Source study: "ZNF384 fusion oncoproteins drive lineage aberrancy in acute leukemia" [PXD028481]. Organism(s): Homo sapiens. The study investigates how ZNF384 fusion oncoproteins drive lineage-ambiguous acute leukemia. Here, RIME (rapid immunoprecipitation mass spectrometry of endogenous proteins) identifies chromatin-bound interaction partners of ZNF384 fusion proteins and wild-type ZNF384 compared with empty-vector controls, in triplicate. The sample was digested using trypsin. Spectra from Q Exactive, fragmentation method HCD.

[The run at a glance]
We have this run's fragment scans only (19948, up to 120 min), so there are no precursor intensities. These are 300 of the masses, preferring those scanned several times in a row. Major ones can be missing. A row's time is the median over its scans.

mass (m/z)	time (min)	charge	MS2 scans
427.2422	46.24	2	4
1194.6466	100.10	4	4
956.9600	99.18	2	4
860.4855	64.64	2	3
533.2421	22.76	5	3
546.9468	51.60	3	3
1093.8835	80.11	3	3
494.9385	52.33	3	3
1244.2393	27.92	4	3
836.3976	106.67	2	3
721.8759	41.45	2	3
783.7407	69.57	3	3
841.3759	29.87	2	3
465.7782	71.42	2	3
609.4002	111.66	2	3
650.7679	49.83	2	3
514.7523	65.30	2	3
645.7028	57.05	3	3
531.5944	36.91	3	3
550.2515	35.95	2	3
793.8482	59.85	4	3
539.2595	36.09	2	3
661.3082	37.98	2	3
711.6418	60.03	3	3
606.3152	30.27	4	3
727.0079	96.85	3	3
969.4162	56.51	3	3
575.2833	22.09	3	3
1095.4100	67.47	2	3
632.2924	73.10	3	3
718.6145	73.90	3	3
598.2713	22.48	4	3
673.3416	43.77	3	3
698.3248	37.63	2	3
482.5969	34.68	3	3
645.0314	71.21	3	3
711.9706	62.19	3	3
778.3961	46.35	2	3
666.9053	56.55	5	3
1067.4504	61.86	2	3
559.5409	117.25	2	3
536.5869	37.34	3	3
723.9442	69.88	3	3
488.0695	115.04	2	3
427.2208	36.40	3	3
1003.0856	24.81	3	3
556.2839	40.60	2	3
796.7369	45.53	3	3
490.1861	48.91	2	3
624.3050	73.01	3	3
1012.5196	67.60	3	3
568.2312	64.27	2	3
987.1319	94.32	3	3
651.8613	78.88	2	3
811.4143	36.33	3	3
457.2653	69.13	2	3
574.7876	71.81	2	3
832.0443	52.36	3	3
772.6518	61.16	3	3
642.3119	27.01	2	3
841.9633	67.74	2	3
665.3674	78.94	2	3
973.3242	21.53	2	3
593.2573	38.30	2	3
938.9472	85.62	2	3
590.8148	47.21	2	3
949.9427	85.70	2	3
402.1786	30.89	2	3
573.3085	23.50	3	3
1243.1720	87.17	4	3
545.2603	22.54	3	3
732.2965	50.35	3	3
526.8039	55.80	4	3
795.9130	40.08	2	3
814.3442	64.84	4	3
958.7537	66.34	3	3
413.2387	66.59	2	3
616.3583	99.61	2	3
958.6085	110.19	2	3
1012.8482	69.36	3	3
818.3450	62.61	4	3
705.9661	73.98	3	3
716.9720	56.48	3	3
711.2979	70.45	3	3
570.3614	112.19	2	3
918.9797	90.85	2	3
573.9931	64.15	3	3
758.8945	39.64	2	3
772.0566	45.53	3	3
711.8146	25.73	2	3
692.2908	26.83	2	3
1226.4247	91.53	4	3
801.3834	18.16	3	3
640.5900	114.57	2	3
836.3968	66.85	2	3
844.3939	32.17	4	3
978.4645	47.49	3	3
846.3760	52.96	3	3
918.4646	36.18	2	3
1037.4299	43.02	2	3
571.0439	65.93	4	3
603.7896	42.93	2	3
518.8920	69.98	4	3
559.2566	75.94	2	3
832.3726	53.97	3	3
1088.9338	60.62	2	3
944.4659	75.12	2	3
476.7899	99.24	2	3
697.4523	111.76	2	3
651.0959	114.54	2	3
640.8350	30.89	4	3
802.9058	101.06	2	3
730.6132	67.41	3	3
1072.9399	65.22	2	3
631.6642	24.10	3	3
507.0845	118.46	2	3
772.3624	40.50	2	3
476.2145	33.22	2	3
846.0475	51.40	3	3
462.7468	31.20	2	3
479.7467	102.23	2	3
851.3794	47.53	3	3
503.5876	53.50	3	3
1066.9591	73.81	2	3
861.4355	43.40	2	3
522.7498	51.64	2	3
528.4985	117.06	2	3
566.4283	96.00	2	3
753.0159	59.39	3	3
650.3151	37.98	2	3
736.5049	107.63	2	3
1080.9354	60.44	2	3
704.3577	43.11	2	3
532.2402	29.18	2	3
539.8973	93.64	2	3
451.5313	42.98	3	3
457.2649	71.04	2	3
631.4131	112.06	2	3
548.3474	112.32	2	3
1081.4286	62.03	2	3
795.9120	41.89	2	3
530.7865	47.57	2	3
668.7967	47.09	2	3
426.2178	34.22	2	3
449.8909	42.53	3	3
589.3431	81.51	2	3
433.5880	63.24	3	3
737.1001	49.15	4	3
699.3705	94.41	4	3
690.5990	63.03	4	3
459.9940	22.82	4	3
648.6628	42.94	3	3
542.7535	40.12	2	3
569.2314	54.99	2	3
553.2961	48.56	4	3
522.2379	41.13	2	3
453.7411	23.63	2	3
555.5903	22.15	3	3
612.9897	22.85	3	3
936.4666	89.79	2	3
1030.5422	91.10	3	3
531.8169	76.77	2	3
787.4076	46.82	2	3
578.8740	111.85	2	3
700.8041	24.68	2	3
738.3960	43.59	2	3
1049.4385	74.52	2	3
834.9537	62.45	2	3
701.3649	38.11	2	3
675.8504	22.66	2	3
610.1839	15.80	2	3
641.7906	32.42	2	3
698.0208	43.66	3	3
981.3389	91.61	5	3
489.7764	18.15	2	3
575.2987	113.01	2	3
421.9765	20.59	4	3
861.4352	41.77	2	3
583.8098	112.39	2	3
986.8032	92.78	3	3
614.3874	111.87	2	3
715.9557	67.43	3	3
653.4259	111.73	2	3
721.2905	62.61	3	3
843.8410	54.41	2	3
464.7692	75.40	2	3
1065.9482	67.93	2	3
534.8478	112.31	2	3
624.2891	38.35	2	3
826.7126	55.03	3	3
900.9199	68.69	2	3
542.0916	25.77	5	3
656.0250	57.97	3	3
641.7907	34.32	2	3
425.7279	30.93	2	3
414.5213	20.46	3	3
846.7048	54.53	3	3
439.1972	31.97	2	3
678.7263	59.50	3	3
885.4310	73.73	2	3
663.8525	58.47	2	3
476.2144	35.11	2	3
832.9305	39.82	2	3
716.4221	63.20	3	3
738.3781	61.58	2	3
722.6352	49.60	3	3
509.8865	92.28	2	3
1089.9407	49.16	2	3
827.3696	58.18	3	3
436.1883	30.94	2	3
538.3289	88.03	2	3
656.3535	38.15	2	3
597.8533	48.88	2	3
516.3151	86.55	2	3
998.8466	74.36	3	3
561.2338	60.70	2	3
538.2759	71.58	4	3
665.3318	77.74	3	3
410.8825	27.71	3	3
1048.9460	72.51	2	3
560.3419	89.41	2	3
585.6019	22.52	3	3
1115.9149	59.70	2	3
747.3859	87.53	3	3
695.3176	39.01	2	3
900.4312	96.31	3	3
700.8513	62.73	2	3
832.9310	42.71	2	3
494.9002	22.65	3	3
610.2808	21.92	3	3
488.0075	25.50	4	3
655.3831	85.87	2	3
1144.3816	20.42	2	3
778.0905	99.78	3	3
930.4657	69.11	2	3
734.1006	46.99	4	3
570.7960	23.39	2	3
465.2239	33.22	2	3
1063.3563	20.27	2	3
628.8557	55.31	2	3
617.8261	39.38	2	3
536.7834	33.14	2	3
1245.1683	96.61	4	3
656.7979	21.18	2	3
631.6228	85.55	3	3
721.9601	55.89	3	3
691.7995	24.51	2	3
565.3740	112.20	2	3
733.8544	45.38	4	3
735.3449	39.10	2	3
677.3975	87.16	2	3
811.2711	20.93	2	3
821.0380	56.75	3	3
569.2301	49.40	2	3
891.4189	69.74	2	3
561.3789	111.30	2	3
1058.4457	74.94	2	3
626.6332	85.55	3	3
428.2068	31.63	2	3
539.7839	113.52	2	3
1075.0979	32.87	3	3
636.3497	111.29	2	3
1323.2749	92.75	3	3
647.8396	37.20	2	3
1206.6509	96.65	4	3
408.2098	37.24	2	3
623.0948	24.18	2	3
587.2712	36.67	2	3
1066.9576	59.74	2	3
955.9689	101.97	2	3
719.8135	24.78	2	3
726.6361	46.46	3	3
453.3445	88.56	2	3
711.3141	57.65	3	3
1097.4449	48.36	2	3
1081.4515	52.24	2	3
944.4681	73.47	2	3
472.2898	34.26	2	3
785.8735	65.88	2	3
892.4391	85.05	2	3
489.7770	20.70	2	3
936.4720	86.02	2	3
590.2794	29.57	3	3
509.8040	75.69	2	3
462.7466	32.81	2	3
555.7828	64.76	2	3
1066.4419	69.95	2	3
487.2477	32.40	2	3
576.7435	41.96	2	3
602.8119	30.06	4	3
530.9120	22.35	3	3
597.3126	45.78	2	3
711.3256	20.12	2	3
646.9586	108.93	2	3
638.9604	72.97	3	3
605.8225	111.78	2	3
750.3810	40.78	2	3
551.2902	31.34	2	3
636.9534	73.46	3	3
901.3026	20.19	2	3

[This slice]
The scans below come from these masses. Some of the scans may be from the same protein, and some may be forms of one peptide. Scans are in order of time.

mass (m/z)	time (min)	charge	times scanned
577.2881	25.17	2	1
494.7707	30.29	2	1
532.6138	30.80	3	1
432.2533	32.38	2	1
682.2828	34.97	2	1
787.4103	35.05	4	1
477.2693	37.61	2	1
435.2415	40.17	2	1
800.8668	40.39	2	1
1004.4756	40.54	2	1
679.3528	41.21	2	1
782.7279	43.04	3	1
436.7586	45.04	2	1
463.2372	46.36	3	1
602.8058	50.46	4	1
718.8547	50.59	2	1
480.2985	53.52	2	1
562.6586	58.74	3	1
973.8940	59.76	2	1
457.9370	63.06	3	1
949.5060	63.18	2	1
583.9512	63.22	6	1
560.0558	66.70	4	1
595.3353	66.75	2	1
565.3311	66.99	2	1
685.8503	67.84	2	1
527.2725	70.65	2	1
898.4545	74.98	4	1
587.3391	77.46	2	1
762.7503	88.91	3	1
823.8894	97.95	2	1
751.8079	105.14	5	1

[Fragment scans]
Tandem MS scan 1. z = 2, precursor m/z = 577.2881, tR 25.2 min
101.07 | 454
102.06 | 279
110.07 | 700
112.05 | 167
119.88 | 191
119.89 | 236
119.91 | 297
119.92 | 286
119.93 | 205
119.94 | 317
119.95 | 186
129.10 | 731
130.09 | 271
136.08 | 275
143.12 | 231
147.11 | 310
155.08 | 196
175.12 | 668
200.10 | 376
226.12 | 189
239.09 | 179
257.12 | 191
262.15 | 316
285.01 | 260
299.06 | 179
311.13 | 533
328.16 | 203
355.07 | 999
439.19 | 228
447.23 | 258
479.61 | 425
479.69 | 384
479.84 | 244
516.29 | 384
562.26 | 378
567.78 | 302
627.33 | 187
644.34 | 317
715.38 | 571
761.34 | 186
Best candidate: [-17.0265]-QAQQAQNVQR, probability 99%
From: Suppressor of SWI4 1 homolog (PPAN, Q9NQ55)
Matched peaks:
175.12,y1
715.38,y6
311.13,b3
101.07,immonium Q
516.29,y4
644.34,y5
439.19,b4
328.16,AQQ internal
155.08,a2

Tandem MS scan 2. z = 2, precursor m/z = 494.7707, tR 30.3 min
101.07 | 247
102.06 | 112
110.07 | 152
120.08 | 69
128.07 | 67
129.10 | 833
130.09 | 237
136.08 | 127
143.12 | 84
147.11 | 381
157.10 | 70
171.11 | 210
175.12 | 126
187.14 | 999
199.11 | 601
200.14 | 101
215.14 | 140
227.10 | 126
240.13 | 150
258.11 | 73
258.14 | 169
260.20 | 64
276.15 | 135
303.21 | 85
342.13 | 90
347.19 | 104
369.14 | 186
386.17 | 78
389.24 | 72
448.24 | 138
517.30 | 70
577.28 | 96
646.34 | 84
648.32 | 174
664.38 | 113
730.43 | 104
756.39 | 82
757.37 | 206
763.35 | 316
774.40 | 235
Best candidate: TLQEQLEK, probability 99%
From: Pinin (PNN, Q9H307)
Matched peaks:
187.14,a2
129.10,y1-H2O
147.11,y1
101.07,immonium Q
130.09,y1-NH3
774.40,y6
757.37,y6-NH3
258.14,y2-H2O
215.14,b2
276.15,y2
102.06,immonium E
646.34,y5
756.39,y6-H2O
386.17,QEQ internal
389.24,y3
517.30,y4

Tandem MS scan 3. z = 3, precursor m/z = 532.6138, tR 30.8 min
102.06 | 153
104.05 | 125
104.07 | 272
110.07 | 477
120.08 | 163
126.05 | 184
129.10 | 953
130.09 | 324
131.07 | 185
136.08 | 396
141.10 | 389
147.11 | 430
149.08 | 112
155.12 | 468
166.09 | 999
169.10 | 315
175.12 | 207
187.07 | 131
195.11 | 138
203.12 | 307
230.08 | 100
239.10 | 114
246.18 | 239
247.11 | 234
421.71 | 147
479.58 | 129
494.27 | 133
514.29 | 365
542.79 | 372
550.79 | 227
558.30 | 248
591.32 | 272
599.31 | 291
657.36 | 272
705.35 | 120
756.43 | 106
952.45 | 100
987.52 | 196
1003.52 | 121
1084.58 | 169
Best candidate: VM[+15.9949]PAPPPKENAW[+15.9949]VK, probability 30%; VM[+15.9949]PAPPP[+15.9949]KENAWVK, probability 5%
These differ only in where the modification sits.
From: Eukaryotic translation initiation factor 4B (EIF4B, P23588), if the peptide is right
Matched peaks for the leading candidate:
129.10,y1-H2O
147.11,y1
542.79,y9++
130.09,y1-NH3
591.32,y10++
246.18,y2
247.11,b2
987.52,y8
1084.58,y9
102.06,immonium E
494.27,y8++
104.05,immonium M

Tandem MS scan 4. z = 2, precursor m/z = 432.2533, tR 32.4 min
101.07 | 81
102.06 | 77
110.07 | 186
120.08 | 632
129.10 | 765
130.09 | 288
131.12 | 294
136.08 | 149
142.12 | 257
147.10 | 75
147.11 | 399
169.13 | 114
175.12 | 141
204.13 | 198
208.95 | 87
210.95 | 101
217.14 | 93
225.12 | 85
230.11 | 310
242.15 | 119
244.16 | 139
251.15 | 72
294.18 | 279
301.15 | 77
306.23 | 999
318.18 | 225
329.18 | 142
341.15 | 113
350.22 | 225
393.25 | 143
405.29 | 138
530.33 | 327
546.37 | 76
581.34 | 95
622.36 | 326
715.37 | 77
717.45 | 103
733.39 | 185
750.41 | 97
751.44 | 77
Best candidate: LQTQVFK, probability 99%
From: Small ribosomal subunit protein uS4 (RPS9, P46781)
Matched peaks:
129.10,y1-H2O
120.08,immonium F
147.11,y1
622.36,y5
130.09,y1-NH3
294.18,y2
733.39,y6-NH3
393.25,y3
329.18,TQV internal
242.15,b2
750.41,y6
225.12,b2-NH3
101.07,immonium Q

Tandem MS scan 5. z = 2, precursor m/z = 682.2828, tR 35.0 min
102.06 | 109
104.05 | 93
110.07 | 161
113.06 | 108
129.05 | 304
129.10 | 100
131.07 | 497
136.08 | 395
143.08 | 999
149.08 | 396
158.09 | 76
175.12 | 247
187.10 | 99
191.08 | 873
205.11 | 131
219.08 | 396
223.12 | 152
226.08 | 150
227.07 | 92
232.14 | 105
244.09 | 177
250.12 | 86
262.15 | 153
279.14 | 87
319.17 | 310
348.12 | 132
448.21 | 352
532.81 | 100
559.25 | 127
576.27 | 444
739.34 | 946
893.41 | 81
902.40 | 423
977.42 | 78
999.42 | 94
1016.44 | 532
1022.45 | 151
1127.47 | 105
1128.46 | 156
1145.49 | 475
Best candidate: SMENYYQESGR, probability 99%
From: ATP-dependent DNA helicase Q1 (RECQL, P46063)
Matched peaks:
739.34,y6
191.08,a2
1016.44,y8
1145.49,y9
576.27,y5
902.40,y7
219.08,b2
136.08,immonium Y
448.21,y4
319.17,y3
175.12,y1
244.09,EN internal
1128.46,y9-NH3
226.08,EN-H2O internal
348.12,b3
559.25,y5-NH3
102.06,immonium E
1127.47,y9-H2O
232.14,y2
999.42,y8-NH3
104.05,immonium M
158.09,y1-NH3

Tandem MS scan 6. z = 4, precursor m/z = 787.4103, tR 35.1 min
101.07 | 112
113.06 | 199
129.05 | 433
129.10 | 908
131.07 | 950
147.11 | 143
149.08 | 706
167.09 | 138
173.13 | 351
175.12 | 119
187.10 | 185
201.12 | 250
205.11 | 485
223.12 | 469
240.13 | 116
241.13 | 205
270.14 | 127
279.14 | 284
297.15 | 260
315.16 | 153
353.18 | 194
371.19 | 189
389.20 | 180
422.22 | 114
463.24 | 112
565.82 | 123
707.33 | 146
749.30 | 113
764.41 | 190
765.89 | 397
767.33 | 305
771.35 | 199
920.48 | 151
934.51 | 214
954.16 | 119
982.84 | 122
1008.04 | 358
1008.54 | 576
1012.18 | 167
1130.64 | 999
Best candidate: LSSTTQNNTGKPATSSANQKPVGLTGLATSSK, probability 90%
From: Integrator complex subunit 12 (INTS12, Q96CB8)
Matched peaks:
1130.64,y12
129.10,y1-H2O
1008.54,y21++ iso1
1008.04,y21++
173.13,a2
201.12,b2
934.51,y10
764.41,y8
371.19,b4-H2O
389.20,b4
147.11,y1
270.14,b3-H2O
565.82,y12++
982.84,y30+++
422.22,y4
101.07,immonium Q

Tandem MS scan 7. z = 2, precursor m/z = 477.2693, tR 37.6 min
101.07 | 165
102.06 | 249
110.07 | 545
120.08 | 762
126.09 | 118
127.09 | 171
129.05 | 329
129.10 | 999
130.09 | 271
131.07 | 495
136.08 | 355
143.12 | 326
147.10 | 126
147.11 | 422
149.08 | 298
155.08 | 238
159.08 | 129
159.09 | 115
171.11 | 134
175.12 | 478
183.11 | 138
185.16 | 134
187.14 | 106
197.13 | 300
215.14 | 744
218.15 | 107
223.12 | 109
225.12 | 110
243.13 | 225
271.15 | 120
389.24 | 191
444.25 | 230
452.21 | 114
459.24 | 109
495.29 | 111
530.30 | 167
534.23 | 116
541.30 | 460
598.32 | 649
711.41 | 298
Best candidate: ELLGPPEAK, probability 99%
From: Kinesin-like protein KIF22 (KIF22, Q14807)
Matched peaks:
129.10,y1-H2O
215.14,a2
598.32,y6
541.30,y5
147.11,y1
711.41,y7
130.09,y1-NH3
102.06,a1
444.25,y4
243.13,b2
271.15,y5++
225.12,b2-H2O
218.15,y2

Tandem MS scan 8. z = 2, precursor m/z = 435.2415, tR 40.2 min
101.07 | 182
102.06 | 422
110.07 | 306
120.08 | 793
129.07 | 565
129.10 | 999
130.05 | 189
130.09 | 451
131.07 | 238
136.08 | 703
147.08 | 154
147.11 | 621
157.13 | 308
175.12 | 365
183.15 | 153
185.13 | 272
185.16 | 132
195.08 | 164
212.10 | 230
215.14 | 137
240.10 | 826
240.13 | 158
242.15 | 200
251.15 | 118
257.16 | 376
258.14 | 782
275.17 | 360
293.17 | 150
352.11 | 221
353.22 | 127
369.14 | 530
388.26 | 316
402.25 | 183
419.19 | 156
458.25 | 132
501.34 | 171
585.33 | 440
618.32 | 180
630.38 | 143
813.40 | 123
Best candidate: [-17.0265]-QQELIQK, probability 99%
From: ATP-dependent DNA helicase Q1 (RECQL, P46063)
Matched peaks:
129.10,y1-H2O
240.10,b2
258.14,y2-NH3
147.11,y1
369.14,b3
130.09,y1-NH3
102.06,immonium E
257.16,y2-H2O
275.17,y2
388.26,y3
212.10,a2
352.11,b3-NH3
101.07,immonium Q
501.34,y4
630.38,y5

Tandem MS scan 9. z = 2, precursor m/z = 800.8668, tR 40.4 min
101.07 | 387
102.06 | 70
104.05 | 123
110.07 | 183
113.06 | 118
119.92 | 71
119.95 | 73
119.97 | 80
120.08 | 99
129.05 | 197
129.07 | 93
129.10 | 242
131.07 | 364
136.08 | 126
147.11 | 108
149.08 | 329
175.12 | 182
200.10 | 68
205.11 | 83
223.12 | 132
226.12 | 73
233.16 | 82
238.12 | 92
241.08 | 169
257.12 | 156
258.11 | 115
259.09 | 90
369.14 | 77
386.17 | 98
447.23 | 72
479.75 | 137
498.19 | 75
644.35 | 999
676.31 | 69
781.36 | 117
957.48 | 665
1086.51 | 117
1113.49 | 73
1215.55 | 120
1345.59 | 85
Best candidate: GAQEEEPTDPQLMR, probability 99%
From: Pre-B-cell leukemia transcription factor 1 (PBX1, P40424)
Matched peaks:
644.35,y5
957.48,y8
101.07,a2
175.12,y1
241.08,EE-H2O internal
257.12,b3
104.05,immonium M
258.11,QE internal
386.17,b4
129.07,b2
259.09,EE internal
369.14,b4-NH3
498.19,b5-NH3
226.12,PQ internal
102.06,immonium E
200.10,AQ internal

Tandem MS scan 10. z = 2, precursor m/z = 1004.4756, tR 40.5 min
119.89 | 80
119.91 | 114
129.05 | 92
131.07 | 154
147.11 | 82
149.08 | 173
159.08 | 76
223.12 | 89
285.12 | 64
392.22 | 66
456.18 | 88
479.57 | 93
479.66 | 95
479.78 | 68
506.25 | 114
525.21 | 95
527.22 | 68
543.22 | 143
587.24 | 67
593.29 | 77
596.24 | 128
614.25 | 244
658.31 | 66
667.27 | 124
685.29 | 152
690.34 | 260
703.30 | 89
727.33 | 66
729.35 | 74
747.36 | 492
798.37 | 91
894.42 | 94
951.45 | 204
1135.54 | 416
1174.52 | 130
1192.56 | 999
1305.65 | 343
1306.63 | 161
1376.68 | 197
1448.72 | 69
Best candidate: ASGSGGGSAALGPSGFGPSGGSGTK, probability 99%
From: Bromodomain-containing protein 2 (BRD2, P25440)
Matched peaks:
1192.56,y14
747.36,y9
1135.54,y13
1305.65,y15
690.34,y8
614.25,b9-H2O
951.45,y11
1376.68,y16
685.29,b10-H2O
543.22,b8-H2O
506.25,y6
894.42,y10
798.37,b11-H2O
703.30,b10
456.18,b7-H2O
147.11,y1
593.29,y7
159.08,b2
729.35,y9-H2O
392.22,y4
285.12,b4-H2O

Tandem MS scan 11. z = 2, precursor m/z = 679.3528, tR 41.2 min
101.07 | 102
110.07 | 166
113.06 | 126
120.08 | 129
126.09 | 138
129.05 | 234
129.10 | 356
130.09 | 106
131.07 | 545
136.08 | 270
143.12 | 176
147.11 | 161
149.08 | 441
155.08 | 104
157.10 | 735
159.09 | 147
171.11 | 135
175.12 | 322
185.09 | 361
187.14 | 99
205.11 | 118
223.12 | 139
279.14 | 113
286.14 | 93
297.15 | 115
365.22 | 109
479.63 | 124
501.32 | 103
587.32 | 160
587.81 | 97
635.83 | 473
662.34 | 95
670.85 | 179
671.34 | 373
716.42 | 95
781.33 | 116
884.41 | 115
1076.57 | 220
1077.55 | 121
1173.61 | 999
Best candidate: SPPGSSETVELVR, probability 90%
From: BCL-6 corepressor-like protein 1 (BCORL1, Q5H9F3)
Matched peaks:
1173.61,y11
157.10,a2
635.83,y12++
185.09,b2
175.12,y1
1076.57,y10
587.32,y11++
155.08,PG internal
716.42,y6

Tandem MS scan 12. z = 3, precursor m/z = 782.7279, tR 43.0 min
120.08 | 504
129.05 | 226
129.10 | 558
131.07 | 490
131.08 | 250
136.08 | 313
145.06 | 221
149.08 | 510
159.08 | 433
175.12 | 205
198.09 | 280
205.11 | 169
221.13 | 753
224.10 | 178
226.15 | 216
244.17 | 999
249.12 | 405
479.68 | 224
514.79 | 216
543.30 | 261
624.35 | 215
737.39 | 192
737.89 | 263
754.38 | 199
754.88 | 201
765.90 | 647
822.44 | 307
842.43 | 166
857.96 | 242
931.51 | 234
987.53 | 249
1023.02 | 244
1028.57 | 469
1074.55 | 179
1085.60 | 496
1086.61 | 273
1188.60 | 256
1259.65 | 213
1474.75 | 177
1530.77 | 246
Relative to scan 10, this peptide measures about 338.23 Da heavier. The peaks in common include that scan's b2. Moved by the same mass: scan 10's y7 to 931.51 (y10 here), y8 to 1028.57 (y11 here), y9 to 1085.60 (y12 here), y14 to 1530.77 (y17 here).
Best candidate: ASGSGGGSAALGPSGFGPSGGSGTKLPK, probability 90%
From: Bromodomain-containing protein 2 (BRD2, P25440)
Matched peaks:
244.17,y2
765.90,y17++
129.10,y1-H2O
120.08,immonium F
1085.60,y12
1028.57,y11
159.08,b2
822.44,y18++
198.09,b3-H2O
737.89,y16++ iso1
543.30,y12++
131.08,a2
1530.77,y17
857.96,y19++
931.51,y10
145.06,SG internal
226.15,y2-H2O
514.79,y11++
737.39,y16++

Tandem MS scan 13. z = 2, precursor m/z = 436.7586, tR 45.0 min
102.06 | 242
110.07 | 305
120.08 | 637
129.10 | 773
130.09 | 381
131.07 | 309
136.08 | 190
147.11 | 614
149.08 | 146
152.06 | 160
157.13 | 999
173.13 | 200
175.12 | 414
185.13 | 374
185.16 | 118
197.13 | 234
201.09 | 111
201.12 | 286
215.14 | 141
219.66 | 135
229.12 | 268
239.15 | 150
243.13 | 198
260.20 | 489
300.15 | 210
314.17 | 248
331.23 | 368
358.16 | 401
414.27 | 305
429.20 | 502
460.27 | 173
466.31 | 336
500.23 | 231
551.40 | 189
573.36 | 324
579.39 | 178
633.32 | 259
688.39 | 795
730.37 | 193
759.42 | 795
Best candidate: LADLEALK, probability 95%
From: Ribonuclease H2 subunit A (RNASEH2A, O75792) (or a close relative)
Matched peaks:
157.13,a2
688.39,y6
759.42,y7
129.10,y1-H2O
147.11,y1
429.20,ADLE internal
260.20,y2
358.16,DLE internal
130.09,y1-NH3
185.13,b2
331.23,y3
573.36,y5
201.12,DL-CO internal
229.12,DL internal
314.17,LEA internal
102.06,immonium E
300.15,b3
243.13,LE internal
460.27,y4
215.14,LE-CO internal
201.09,EA internal

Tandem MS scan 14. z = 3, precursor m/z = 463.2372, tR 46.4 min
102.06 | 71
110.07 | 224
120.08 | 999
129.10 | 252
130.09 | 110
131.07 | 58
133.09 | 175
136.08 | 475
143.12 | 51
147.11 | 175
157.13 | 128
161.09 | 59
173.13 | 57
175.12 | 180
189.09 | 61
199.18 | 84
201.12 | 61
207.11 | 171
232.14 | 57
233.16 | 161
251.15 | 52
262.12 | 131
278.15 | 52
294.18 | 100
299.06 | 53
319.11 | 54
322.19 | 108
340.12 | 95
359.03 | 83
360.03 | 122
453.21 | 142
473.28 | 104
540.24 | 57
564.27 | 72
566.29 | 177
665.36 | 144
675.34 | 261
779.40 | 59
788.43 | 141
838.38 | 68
Best candidate: FLSDHLSDLQGR, probability 99%
From: BCL-6 corepressor-like protein 1 (BCORL1, Q5H9F3)
Matched peaks:
120.08,immonium F
675.34,y6
110.07,immonium H
175.12,y1
233.16,a2
453.21,LSDH internal
788.43,y7
473.28,y4
340.12,SDH internal
564.27,y10++
232.14,y2

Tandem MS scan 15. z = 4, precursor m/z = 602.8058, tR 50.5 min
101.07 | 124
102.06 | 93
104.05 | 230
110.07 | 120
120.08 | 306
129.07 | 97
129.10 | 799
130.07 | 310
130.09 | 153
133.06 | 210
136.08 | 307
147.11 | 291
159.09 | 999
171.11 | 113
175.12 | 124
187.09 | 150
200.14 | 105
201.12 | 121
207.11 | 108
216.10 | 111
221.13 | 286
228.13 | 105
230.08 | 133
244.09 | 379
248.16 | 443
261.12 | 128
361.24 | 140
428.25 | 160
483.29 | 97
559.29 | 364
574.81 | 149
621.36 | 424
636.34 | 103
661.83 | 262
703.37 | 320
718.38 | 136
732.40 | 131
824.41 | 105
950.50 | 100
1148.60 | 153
Best candidate: KLGEMWNNLNDSEKQPYITK, probability 90%
From: High mobility group protein B3 (HMGB3, O15347)
Matched peaks:
159.09,immonium W
129.10,y1-H2O
248.16,y2
621.36,y5
559.29,b5
136.08,immonium Y
147.11,y1
661.83,y11++
104.05,immonium M
428.25,b4
130.09,y1-NH3
361.24,y3
718.38,y12++
230.08,ND internal
732.40,y6-NH3
261.12,PY internal
101.07,immonium Q
171.11,LG internal
200.14,NL-CO internal
228.13,NL internal
102.06,immonium E

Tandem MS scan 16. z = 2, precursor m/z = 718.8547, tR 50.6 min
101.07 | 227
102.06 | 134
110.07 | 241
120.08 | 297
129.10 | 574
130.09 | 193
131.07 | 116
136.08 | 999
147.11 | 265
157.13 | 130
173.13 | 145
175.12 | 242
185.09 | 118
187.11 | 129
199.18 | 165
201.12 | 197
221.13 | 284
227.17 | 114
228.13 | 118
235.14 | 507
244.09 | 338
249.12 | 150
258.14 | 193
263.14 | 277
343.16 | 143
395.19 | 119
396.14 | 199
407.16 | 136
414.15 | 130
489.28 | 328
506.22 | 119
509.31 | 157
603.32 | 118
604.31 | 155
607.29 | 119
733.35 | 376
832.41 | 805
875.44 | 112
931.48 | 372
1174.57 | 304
Best candidate: VYDQVVEDLNSR, probability 99%
From: RNA polymerase II subunit A C-terminal domain phosphatase SSU72 (SSU72, Q9NP77)
Matched peaks:
136.08,immonium Y
832.41,y7
235.14,a2
733.35,y6
931.48,y8
244.09,DQ internal
489.28,y4
1174.57,y10
263.14,b2
175.12,y1
101.07,immonium Q
604.31,y5
343.16,DQV internal
407.16,YDQ internal
102.06,immonium E
506.22,b4
228.13,QV internal

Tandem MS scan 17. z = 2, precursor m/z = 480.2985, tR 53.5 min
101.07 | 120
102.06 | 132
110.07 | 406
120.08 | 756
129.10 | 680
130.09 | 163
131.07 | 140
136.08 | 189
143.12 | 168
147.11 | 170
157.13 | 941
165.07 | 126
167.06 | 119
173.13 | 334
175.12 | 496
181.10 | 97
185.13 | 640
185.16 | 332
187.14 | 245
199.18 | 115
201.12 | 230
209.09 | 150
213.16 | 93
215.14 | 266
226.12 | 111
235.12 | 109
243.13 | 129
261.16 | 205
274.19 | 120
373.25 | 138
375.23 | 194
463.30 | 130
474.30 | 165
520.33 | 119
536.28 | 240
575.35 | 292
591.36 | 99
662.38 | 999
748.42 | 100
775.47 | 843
Best candidate: ALLSTVLSR, probability 99%
From: BCL-6 corepressor-like protein 1 (BCORL1, Q5H9F3)
Matched peaks:
662.38,y6
157.13,a2
775.47,y7
185.13,b2
175.12,y1
173.13,LS-CO internal
185.16,VL-CO internal
575.35,y5
201.12,LS internal
375.23,y3
474.30,y4
213.16,VL internal

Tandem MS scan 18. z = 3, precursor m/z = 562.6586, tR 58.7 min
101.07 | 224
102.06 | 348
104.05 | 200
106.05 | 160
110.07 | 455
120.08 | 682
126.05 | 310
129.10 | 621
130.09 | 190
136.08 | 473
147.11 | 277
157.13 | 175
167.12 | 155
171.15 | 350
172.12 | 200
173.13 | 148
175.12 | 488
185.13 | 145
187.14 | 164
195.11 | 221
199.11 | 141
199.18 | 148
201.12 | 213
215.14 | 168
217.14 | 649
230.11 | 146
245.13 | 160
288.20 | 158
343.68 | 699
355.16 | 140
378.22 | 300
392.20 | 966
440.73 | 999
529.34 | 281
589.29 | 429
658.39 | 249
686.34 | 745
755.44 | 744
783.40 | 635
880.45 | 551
Best candidate: FKTQIALEPEQILR, probability 90%
From: Programmed cell death protein 2 (PDCD2, Q16342)
Matched peaks:
755.44,y6
120.08,immonium F
175.12,y1
102.06,immonium E
378.22,y6++
529.34,y4
658.39,y5
101.07,immonium Q
288.20,y2
355.16,PEQ internal
Probable co-eluting peptide: MLPPPPMWR [z=2] - b2 245.13, y4 589.29, y5 686.34, y6 783.40, y7 880.45

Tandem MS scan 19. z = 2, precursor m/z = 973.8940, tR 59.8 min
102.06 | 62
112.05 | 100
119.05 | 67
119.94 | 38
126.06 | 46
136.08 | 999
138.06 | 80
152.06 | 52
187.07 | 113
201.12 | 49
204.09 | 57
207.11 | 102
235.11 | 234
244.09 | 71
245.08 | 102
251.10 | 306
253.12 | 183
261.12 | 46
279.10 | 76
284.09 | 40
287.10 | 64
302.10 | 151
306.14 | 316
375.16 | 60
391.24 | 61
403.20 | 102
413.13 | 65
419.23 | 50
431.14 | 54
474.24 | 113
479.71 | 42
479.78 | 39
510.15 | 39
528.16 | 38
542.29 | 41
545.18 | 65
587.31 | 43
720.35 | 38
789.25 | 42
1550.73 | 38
Best candidate: YAALSVDGEDENEGEDYA, probability 90%
From: Eukaryotic translation initiation factor 4B (EIF4B, P23588)
Matched peaks:
136.08,immonium Y
306.14,b3
251.10,DY-CO internal
235.11,b2
253.12,y2
302.10,DGE internal
187.07,GE internal
245.08,ED internal
207.11,a2
279.10,DY internal
244.09,EN internal
102.06,immonium E
391.24,a4
431.14,GEDE internal
419.23,b4
201.12,LS internal
587.31,b6-H2O
284.09,DGE-H2O internal

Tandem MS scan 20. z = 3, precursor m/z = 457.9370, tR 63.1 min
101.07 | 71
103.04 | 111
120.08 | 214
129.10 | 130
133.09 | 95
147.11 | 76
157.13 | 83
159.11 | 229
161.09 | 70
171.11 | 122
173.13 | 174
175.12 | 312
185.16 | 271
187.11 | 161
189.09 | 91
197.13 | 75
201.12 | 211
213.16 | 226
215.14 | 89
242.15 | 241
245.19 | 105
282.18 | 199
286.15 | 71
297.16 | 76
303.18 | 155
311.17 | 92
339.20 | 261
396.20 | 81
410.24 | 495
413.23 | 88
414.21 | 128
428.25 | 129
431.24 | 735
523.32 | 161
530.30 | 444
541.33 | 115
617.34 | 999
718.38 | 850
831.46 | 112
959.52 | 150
Best candidate: LSVLGAITSVQQR, probability 99%
From: Eukaryotic peptide chain release factor subunit 1 (ETF1, P62495)
Matched peaks:
617.34,y5
718.38,y6
431.24,y3
530.30,y4
175.12,y1
185.16,VL-CO internal
242.15,LGA internal
159.11,SV-CO internal
213.16,VL internal
201.12,b2
282.18,b3-H2O
173.13,a2
523.32,b6-H2O
187.11,SV internal
303.18,y2
959.52,y9
414.21,y3-NH3
171.11,LG internal
541.33,b6
831.46,y7
189.09,TS internal
215.14,IT internal
413.23,y3-H2O
197.13,IT-H2O internal
286.15,y2-NH3
101.07,immonium Q
161.09,TS-CO internal

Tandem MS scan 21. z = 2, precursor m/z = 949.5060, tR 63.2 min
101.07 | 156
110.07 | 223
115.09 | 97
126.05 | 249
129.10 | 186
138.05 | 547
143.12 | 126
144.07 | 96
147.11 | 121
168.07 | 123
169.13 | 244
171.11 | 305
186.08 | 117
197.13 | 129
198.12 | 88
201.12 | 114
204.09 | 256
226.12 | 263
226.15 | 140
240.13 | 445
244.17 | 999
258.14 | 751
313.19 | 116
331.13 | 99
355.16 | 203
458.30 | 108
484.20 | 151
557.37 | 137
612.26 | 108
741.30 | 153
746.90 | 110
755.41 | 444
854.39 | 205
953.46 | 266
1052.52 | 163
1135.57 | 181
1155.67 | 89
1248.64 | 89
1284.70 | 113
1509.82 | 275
Best candidate: VASMPQEEQELVVTIPK, probability 99%
From: Bromodomain-containing protein 2 (BRD2, P25440)
Matched peaks:
244.17,y2
258.14,b3
240.13,b3-H2O
755.41,y13++
171.11,b2
1509.82,y13
226.12,PQ internal
355.16,PQE internal
129.10,y1-H2O
101.07,immonium Q
741.30,PQEEQE internal
484.20,PQEE internal
226.15,y2-H2O
557.37,y5
143.12,a2
147.11,y1
201.12,VT internal
1284.70,y11
746.90,y13-NH3++
612.26,PQEEQ internal
458.30,y4
1155.67,y10
198.12,PQ-CO internal

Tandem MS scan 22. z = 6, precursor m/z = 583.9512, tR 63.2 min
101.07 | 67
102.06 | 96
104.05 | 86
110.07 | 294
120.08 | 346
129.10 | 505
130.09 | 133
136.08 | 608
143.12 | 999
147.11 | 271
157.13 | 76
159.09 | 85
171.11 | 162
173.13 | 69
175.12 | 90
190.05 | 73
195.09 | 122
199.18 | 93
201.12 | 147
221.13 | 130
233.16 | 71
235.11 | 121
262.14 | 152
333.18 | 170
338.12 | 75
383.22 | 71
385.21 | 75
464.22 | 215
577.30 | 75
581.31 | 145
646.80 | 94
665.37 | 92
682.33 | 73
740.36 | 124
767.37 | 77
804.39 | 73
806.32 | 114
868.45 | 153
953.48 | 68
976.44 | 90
Best candidate: GIDFKEDGNILGHKLEYNYN[+0.9840]SHNVYIMADK, probability 50%; GIDFKEDGNILGHKLEYN[+0.9840]YNSHNVYIMADK, probability 15%; GIDFKEDGNILGHKLEYNYNSHNVYIMADK as its M+1 isotope, probability 15%
From: Green fluorescent protein (GFP, P42212, Aequorea victoria), if the peptide is right
Matched peaks for the leading candidate:
143.12,a2
136.08,immonium Y
129.10,y1-H2O
120.08,immonium F
110.07,immonium H
147.11,y1
464.22,y4
333.18,y3
171.11,b2
262.14,y2
130.09,y1-NH3
740.36,y6
195.09,GH internal
102.06,immonium E
646.80,y11++
976.44,b9
104.05,immonium M
577.30,y5
953.48,y8

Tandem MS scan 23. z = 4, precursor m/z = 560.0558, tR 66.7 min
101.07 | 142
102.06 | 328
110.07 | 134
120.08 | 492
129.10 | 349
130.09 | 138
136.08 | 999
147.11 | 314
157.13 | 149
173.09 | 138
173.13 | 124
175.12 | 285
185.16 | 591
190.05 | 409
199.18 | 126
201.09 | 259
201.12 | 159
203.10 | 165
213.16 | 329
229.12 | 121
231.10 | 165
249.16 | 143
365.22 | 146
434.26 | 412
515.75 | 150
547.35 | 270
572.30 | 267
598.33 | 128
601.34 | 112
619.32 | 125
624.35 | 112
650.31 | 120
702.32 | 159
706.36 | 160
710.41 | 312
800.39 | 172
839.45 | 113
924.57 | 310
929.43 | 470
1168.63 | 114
Best candidate: TEDKKAEIDILAAEYISTVK, probability 90%
From: Inhibitor of growth protein 5 (ING5, Q8WYH8)
Matched peaks:
136.08,immonium Y
434.26,y4
129.10,y1-H2O
102.06,immonium E
147.11,y1
710.41,y6
547.35,y5
572.30,b10++
203.10,a2
231.10,b2
515.75,b9++
130.09,y1-NH3
839.45,y7

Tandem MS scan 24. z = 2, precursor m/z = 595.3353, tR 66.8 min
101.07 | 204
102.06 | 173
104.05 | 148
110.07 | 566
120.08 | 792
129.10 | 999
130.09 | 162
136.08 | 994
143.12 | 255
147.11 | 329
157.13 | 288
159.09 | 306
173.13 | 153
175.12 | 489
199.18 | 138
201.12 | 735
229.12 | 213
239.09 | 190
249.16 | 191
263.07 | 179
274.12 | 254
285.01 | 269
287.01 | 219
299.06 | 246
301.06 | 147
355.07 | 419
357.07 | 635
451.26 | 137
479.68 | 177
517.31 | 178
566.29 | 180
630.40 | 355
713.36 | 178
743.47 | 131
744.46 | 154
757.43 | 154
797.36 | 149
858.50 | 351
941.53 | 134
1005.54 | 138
Best candidate: ALM[+15.9949]DLLQLTR, probability 99%
From: Kinesin-like protein KIF22 (KIF22, Q14807)
Matched peaks:
175.12,y1
630.40,y5
858.50,y7
157.13,a2
101.07,immonium Q
517.31,y4
104.05,immonium M
1005.54,y8
941.53,y8-CH4SO
743.47,y6

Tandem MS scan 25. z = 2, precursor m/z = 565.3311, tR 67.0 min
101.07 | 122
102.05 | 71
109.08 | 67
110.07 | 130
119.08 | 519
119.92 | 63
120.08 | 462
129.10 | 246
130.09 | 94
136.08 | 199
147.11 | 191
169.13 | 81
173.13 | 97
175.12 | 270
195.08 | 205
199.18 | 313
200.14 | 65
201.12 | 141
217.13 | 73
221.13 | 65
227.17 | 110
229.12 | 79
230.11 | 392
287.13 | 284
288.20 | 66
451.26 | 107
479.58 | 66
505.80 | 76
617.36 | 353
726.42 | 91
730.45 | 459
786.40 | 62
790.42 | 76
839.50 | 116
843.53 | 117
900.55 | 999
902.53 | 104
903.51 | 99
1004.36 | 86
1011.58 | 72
Best candidate: TQGLLSEILR, probability 99%
From: DNA-binding protein SATB2 (SATB2, Q9UPW6) (or a close relative)
Matched peaks:
900.55,y8
730.45,y6
230.11,b2
617.36,y5
199.18,LL-CO internal
287.13,b3
175.12,y1
201.12,LS internal
101.07,immonium Q
843.53,y7
227.17,LL internal
173.13,LS-CO internal
505.80,y9-H2O++
1011.58,y9-NH3
102.05,immonium E
288.20,y2

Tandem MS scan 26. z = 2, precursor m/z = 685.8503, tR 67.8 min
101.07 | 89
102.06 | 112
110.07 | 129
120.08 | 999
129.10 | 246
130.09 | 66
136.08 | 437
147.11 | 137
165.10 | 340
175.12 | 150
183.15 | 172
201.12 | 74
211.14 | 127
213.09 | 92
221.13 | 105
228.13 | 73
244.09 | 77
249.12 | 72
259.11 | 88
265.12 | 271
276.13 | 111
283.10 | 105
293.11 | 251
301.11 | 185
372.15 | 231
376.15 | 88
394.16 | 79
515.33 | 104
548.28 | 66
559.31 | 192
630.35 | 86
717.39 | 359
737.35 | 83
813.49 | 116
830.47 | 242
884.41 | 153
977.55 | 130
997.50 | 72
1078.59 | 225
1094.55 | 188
Best candidate: YETFISDVLQR, probability 99%
From: Protein UXT (UXT, Q9UBK9)
Matched peaks:
120.08,immonium F
136.08,immonium Y
717.39,y6
265.12,a2
293.11,b2
830.47,y7
1078.59,y9
175.12,y1
977.55,y8
102.06,immonium E
221.13,TF-CO internal
515.33,y4
101.07,immonium Q
376.15,b3-H2O
630.35,y5
394.16,b3
201.12,IS internal
249.12,TF internal

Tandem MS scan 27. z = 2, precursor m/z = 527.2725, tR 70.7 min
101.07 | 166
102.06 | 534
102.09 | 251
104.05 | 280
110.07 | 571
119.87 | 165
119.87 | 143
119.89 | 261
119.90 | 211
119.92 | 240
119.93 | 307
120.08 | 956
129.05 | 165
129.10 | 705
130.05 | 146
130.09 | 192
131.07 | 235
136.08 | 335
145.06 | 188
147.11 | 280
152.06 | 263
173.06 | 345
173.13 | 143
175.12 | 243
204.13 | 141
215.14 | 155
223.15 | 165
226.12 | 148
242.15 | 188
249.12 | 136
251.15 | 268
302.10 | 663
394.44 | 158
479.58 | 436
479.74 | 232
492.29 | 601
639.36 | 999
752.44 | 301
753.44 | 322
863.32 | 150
Best candidate: DGEIFFLGR, probability 99%
From: Beta-alanine-activating enzyme (AASDH, Q4L235)
Matched peaks:
639.36,y5
120.08,immonium F
302.10,b3
492.29,y4
102.06,immonium E
173.06,b2
752.44,y6
175.12,y1
145.06,a2

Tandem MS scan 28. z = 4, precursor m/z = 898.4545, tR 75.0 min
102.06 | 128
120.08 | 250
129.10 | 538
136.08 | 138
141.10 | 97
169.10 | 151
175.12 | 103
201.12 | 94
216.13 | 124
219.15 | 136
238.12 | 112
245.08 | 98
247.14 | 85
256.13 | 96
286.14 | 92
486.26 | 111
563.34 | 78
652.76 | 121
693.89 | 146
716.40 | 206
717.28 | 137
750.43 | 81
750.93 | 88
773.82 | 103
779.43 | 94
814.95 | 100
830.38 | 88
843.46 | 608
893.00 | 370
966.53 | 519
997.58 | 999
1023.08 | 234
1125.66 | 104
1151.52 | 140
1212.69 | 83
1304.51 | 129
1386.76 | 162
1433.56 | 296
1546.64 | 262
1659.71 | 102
Best candidate: KVEETQDEDDDELIFVGEISSSKPAISNILNR, probability 90%
From: Zinc finger protein 280C (ZNF280C, Q8ND82)
Matched peaks:
997.58,y9
843.46,y16++
966.53,y18++
893.00,y17++
1433.56,b12
1546.64,b13
120.08,immonium F
1023.08,y19++
716.40,y6
1386.76,y13
169.10,PA internal
693.89,y13++
717.28,b12++
219.15,FV-CO internal
1304.51,b11
102.06,immonium E
216.13,SK internal
652.76,b11++
486.26,b4
1125.66,y10
175.12,y1
773.82,b13++
1659.71,b14
814.95,y15++
245.08,DE internal
141.10,PA-CO internal
201.12,IS internal
286.14,VGE internal
750.93,y14++ iso1
830.38,b7
247.14,FV internal
1212.69,y11
750.43,y14++
563.34,y10++

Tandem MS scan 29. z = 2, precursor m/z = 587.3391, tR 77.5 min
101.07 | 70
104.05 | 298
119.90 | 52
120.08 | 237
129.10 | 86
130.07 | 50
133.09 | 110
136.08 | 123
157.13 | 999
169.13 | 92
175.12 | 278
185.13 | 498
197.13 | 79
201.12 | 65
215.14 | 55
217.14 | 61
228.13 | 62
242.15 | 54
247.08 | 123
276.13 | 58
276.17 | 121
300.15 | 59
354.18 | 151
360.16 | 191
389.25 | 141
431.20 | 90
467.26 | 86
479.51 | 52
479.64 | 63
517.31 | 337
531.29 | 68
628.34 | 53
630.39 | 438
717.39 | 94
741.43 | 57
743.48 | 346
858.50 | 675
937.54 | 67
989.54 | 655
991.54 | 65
Against scan 24, this peptide measures about 15.99 Da lighter. Shared peaks include that scan's y1, y4, y5, y6 and y7. Moved by the same mass: scan 24's y8 to 989.54.
Best candidate: ALMDLLQLTR, probability 99%
From: Kinesin-like protein KIF22 (KIF22, Q14807)
Matched peaks:
157.13,a2
858.50,y7
989.54,y8
185.13,b2
630.39,y5
743.48,y6
517.31,y4
104.05,immonium M
175.12,y1
360.16,LMD internal
389.25,y3
247.08,MD internal
276.17,y2
431.20,b4
197.13,LT-H2O internal
101.07,immonium Q
215.14,LT internal
242.15,LQ internal

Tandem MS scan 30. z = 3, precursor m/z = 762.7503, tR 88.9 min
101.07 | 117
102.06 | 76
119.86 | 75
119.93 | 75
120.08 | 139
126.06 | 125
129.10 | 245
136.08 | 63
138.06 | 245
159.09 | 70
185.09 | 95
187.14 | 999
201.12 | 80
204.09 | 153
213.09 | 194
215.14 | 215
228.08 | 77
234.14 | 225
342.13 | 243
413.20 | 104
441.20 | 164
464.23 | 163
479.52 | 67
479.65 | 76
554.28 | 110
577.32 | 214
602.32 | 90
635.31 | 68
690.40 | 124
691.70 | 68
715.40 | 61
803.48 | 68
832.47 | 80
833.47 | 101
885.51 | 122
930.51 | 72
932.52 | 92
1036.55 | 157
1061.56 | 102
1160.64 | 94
Best candidate: TLPDEVLTKEVEELILTESK, probability 99%
From: Apoptosis inhibitor 5 (API5, Q9BZZ5)
Matched peaks:
187.14,a2
129.10,y1-H2O
342.13,PDE internal
234.14,y2
215.14,b2
577.32,y5
213.09,PD internal
441.20,PDEV internal
464.23,y4
1036.55,y18++
690.40,y6
554.28,PDEVL internal
1061.56,y9
185.09,PD-CO internal
1160.64,y10
932.52,y8
102.06,immonium E
930.51,y16++
803.48,y7

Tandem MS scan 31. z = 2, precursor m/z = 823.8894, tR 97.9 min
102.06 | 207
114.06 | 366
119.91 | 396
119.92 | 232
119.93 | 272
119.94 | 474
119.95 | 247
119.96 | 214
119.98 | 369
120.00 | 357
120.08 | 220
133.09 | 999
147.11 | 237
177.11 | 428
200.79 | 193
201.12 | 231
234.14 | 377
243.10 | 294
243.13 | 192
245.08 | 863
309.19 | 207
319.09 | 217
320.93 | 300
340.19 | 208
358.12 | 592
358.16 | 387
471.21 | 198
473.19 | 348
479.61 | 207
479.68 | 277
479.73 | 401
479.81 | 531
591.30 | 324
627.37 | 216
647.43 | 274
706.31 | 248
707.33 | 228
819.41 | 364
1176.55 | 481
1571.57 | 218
Best candidate: [+42.0106]-AEDLDELLDEVESK, probability 99%
From: Cilia- and flagella-associated protein 418 (CFAP418, Q96NL8)
Matched peaks:
358.12,b3
1176.55,y10
358.16,EDL internal
234.14,y2
114.06,b1
819.41,y7
473.19,EDLD internal
591.30,y5
243.10,b2
706.31,y6
147.11,y1
102.06,immonium E
471.21,b4

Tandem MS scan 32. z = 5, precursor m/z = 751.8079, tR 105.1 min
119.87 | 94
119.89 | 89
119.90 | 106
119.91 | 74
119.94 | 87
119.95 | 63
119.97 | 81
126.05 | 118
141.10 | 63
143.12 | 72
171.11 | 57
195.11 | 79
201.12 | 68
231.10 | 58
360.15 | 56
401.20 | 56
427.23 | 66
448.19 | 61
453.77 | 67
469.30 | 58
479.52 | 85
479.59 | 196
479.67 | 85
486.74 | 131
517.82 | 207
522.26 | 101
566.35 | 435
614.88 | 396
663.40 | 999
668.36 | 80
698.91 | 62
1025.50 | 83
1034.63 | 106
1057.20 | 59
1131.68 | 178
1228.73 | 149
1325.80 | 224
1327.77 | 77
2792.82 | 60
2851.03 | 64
Best candidate: GSSGASVAAAAAAAVAVVESMVTATEVAPPPPPVEVPIRK, probability 60%
From: Chromodomain-helicase-DNA-binding protein 4 (CHD4, Q14839), if the peptide is right
Matched peaks:
663.40,y12++
566.35,y10++
614.88,y11++
1325.80,y12
517.82,y9++
1131.68,y10
1228.73,y11
1034.63,y9
1025.50,b14-H2O
195.11,PP internal
143.12,VA-CO internal
201.12,VT internal
698.91,y13++
469.30,y8++
231.10,TE internal
171.11,VA internal
360.15,b5

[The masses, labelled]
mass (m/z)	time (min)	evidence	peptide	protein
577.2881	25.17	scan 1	[-17.0265]-QAQQAQNVQR	PPAN
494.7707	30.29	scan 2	TLQEQLEK	PNN
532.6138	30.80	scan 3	VM[+15.9949]PAPPPKENAW[+15.9949]VK (only a guess)	EIF4B, if the peptide is right
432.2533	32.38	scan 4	LQTQVFK	RPS9
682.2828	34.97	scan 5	SMENYYQESGR	RECQL
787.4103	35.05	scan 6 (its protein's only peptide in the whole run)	LSSTTQNNTGKPATSSANQKPVGLTGLATSSK	INTS12 (rests on one peptide)
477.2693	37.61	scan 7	ELLGPPEAK	KIF22
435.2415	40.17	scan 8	[-17.0265]-QQELIQK	RECQL
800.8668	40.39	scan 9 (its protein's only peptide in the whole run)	GAQEEEPTDPQLMR	PBX1 (rests on one peptide)
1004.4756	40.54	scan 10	ASGSGGGSAALGPSGFGPSGGSGTK	BRD2
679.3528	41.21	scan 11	SPPGSSETVELVR	BCORL1
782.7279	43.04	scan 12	ASGSGGGSAALGPSGFGPSGGSGTKLPK	BRD2
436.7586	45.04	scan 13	LADLEALK	RNASEH2A (or a close relative)
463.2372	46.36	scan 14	FLSDHLSDLQGR	BCORL1
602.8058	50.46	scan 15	KLGEMWNNLNDSEKQPYITK	HMGB3
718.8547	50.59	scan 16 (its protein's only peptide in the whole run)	VYDQVVEDLNSR	SSU72 (rests on one peptide)
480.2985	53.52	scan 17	ALLSTVLSR	BCORL1
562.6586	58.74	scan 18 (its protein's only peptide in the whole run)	FKTQIALEPEQILR	PDCD2 (rests on one peptide)
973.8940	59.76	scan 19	YAALSVDGEDENEGEDYA	EIF4B
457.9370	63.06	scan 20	LSVLGAITSVQQR	ETF1
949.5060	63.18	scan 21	VASMPQEEQELVVTIPK	BRD2
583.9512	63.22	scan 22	GIDFKEDGNILGHKLEYNYN[+0.9840]SHNVYIMADK (uncertain)	GFP, if the peptide is right
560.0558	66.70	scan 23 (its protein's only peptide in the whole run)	TEDKKAEIDILAAEYISTVK	ING5 (rests on one peptide)
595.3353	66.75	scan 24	ALM[+15.9949]DLLQLTR	KIF22
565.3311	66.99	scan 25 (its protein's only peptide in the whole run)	TQGLLSEILR	SATB2 (or a close relative) (rests on one peptide)
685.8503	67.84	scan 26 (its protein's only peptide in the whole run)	YETFISDVLQR	UXT (rests on one peptide)
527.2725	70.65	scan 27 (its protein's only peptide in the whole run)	DGEIFFLGR	AASDH (rests on one peptide)
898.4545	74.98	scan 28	KVEETQDEDDDELIFVGEISSSKPAISNILNR	ZNF280C
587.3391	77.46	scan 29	ALMDLLQLTR	KIF22
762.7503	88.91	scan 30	TLPDEVLTKEVEELILTESK	API5
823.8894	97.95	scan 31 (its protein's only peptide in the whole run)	[+42.0106]-AEDLDELLDEVESK	CFAP418 (rests on one peptide)
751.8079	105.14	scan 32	GSSGASVAAAAAAAVAVVESMVTATEVAPPPPPVEVPIRK (uncertain)	CHD4, if the peptide is right

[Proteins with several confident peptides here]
- Scans 5 and 8: 2 peptides of ATP-dependent DNA helicase Q1 (RECQL, P46063). These scans cover residues 32-38 and 394-404 of its 649 residues.
- Scans 7, 24 and 29: 2 peptides of Kinesin-like protein KIF22 (KIF22, Q14807). These scans cover residues 150-159 and 392-400 of its 665 residues.
- Scans 10, 12 and 21: 3 peptides of Bromodomain-containing protein 2 (BRD2, P25440). These scans cover residues 177-193 and 590-617 of its 801 residues.
- Scans 11, 14 and 17: 3 peptides of BCL-6 corepressor-like protein 1 (BCORL1, Q5H9F3). These scans cover residues 656-664, 1611-1622 and 1753-1765 of its 1785 residues.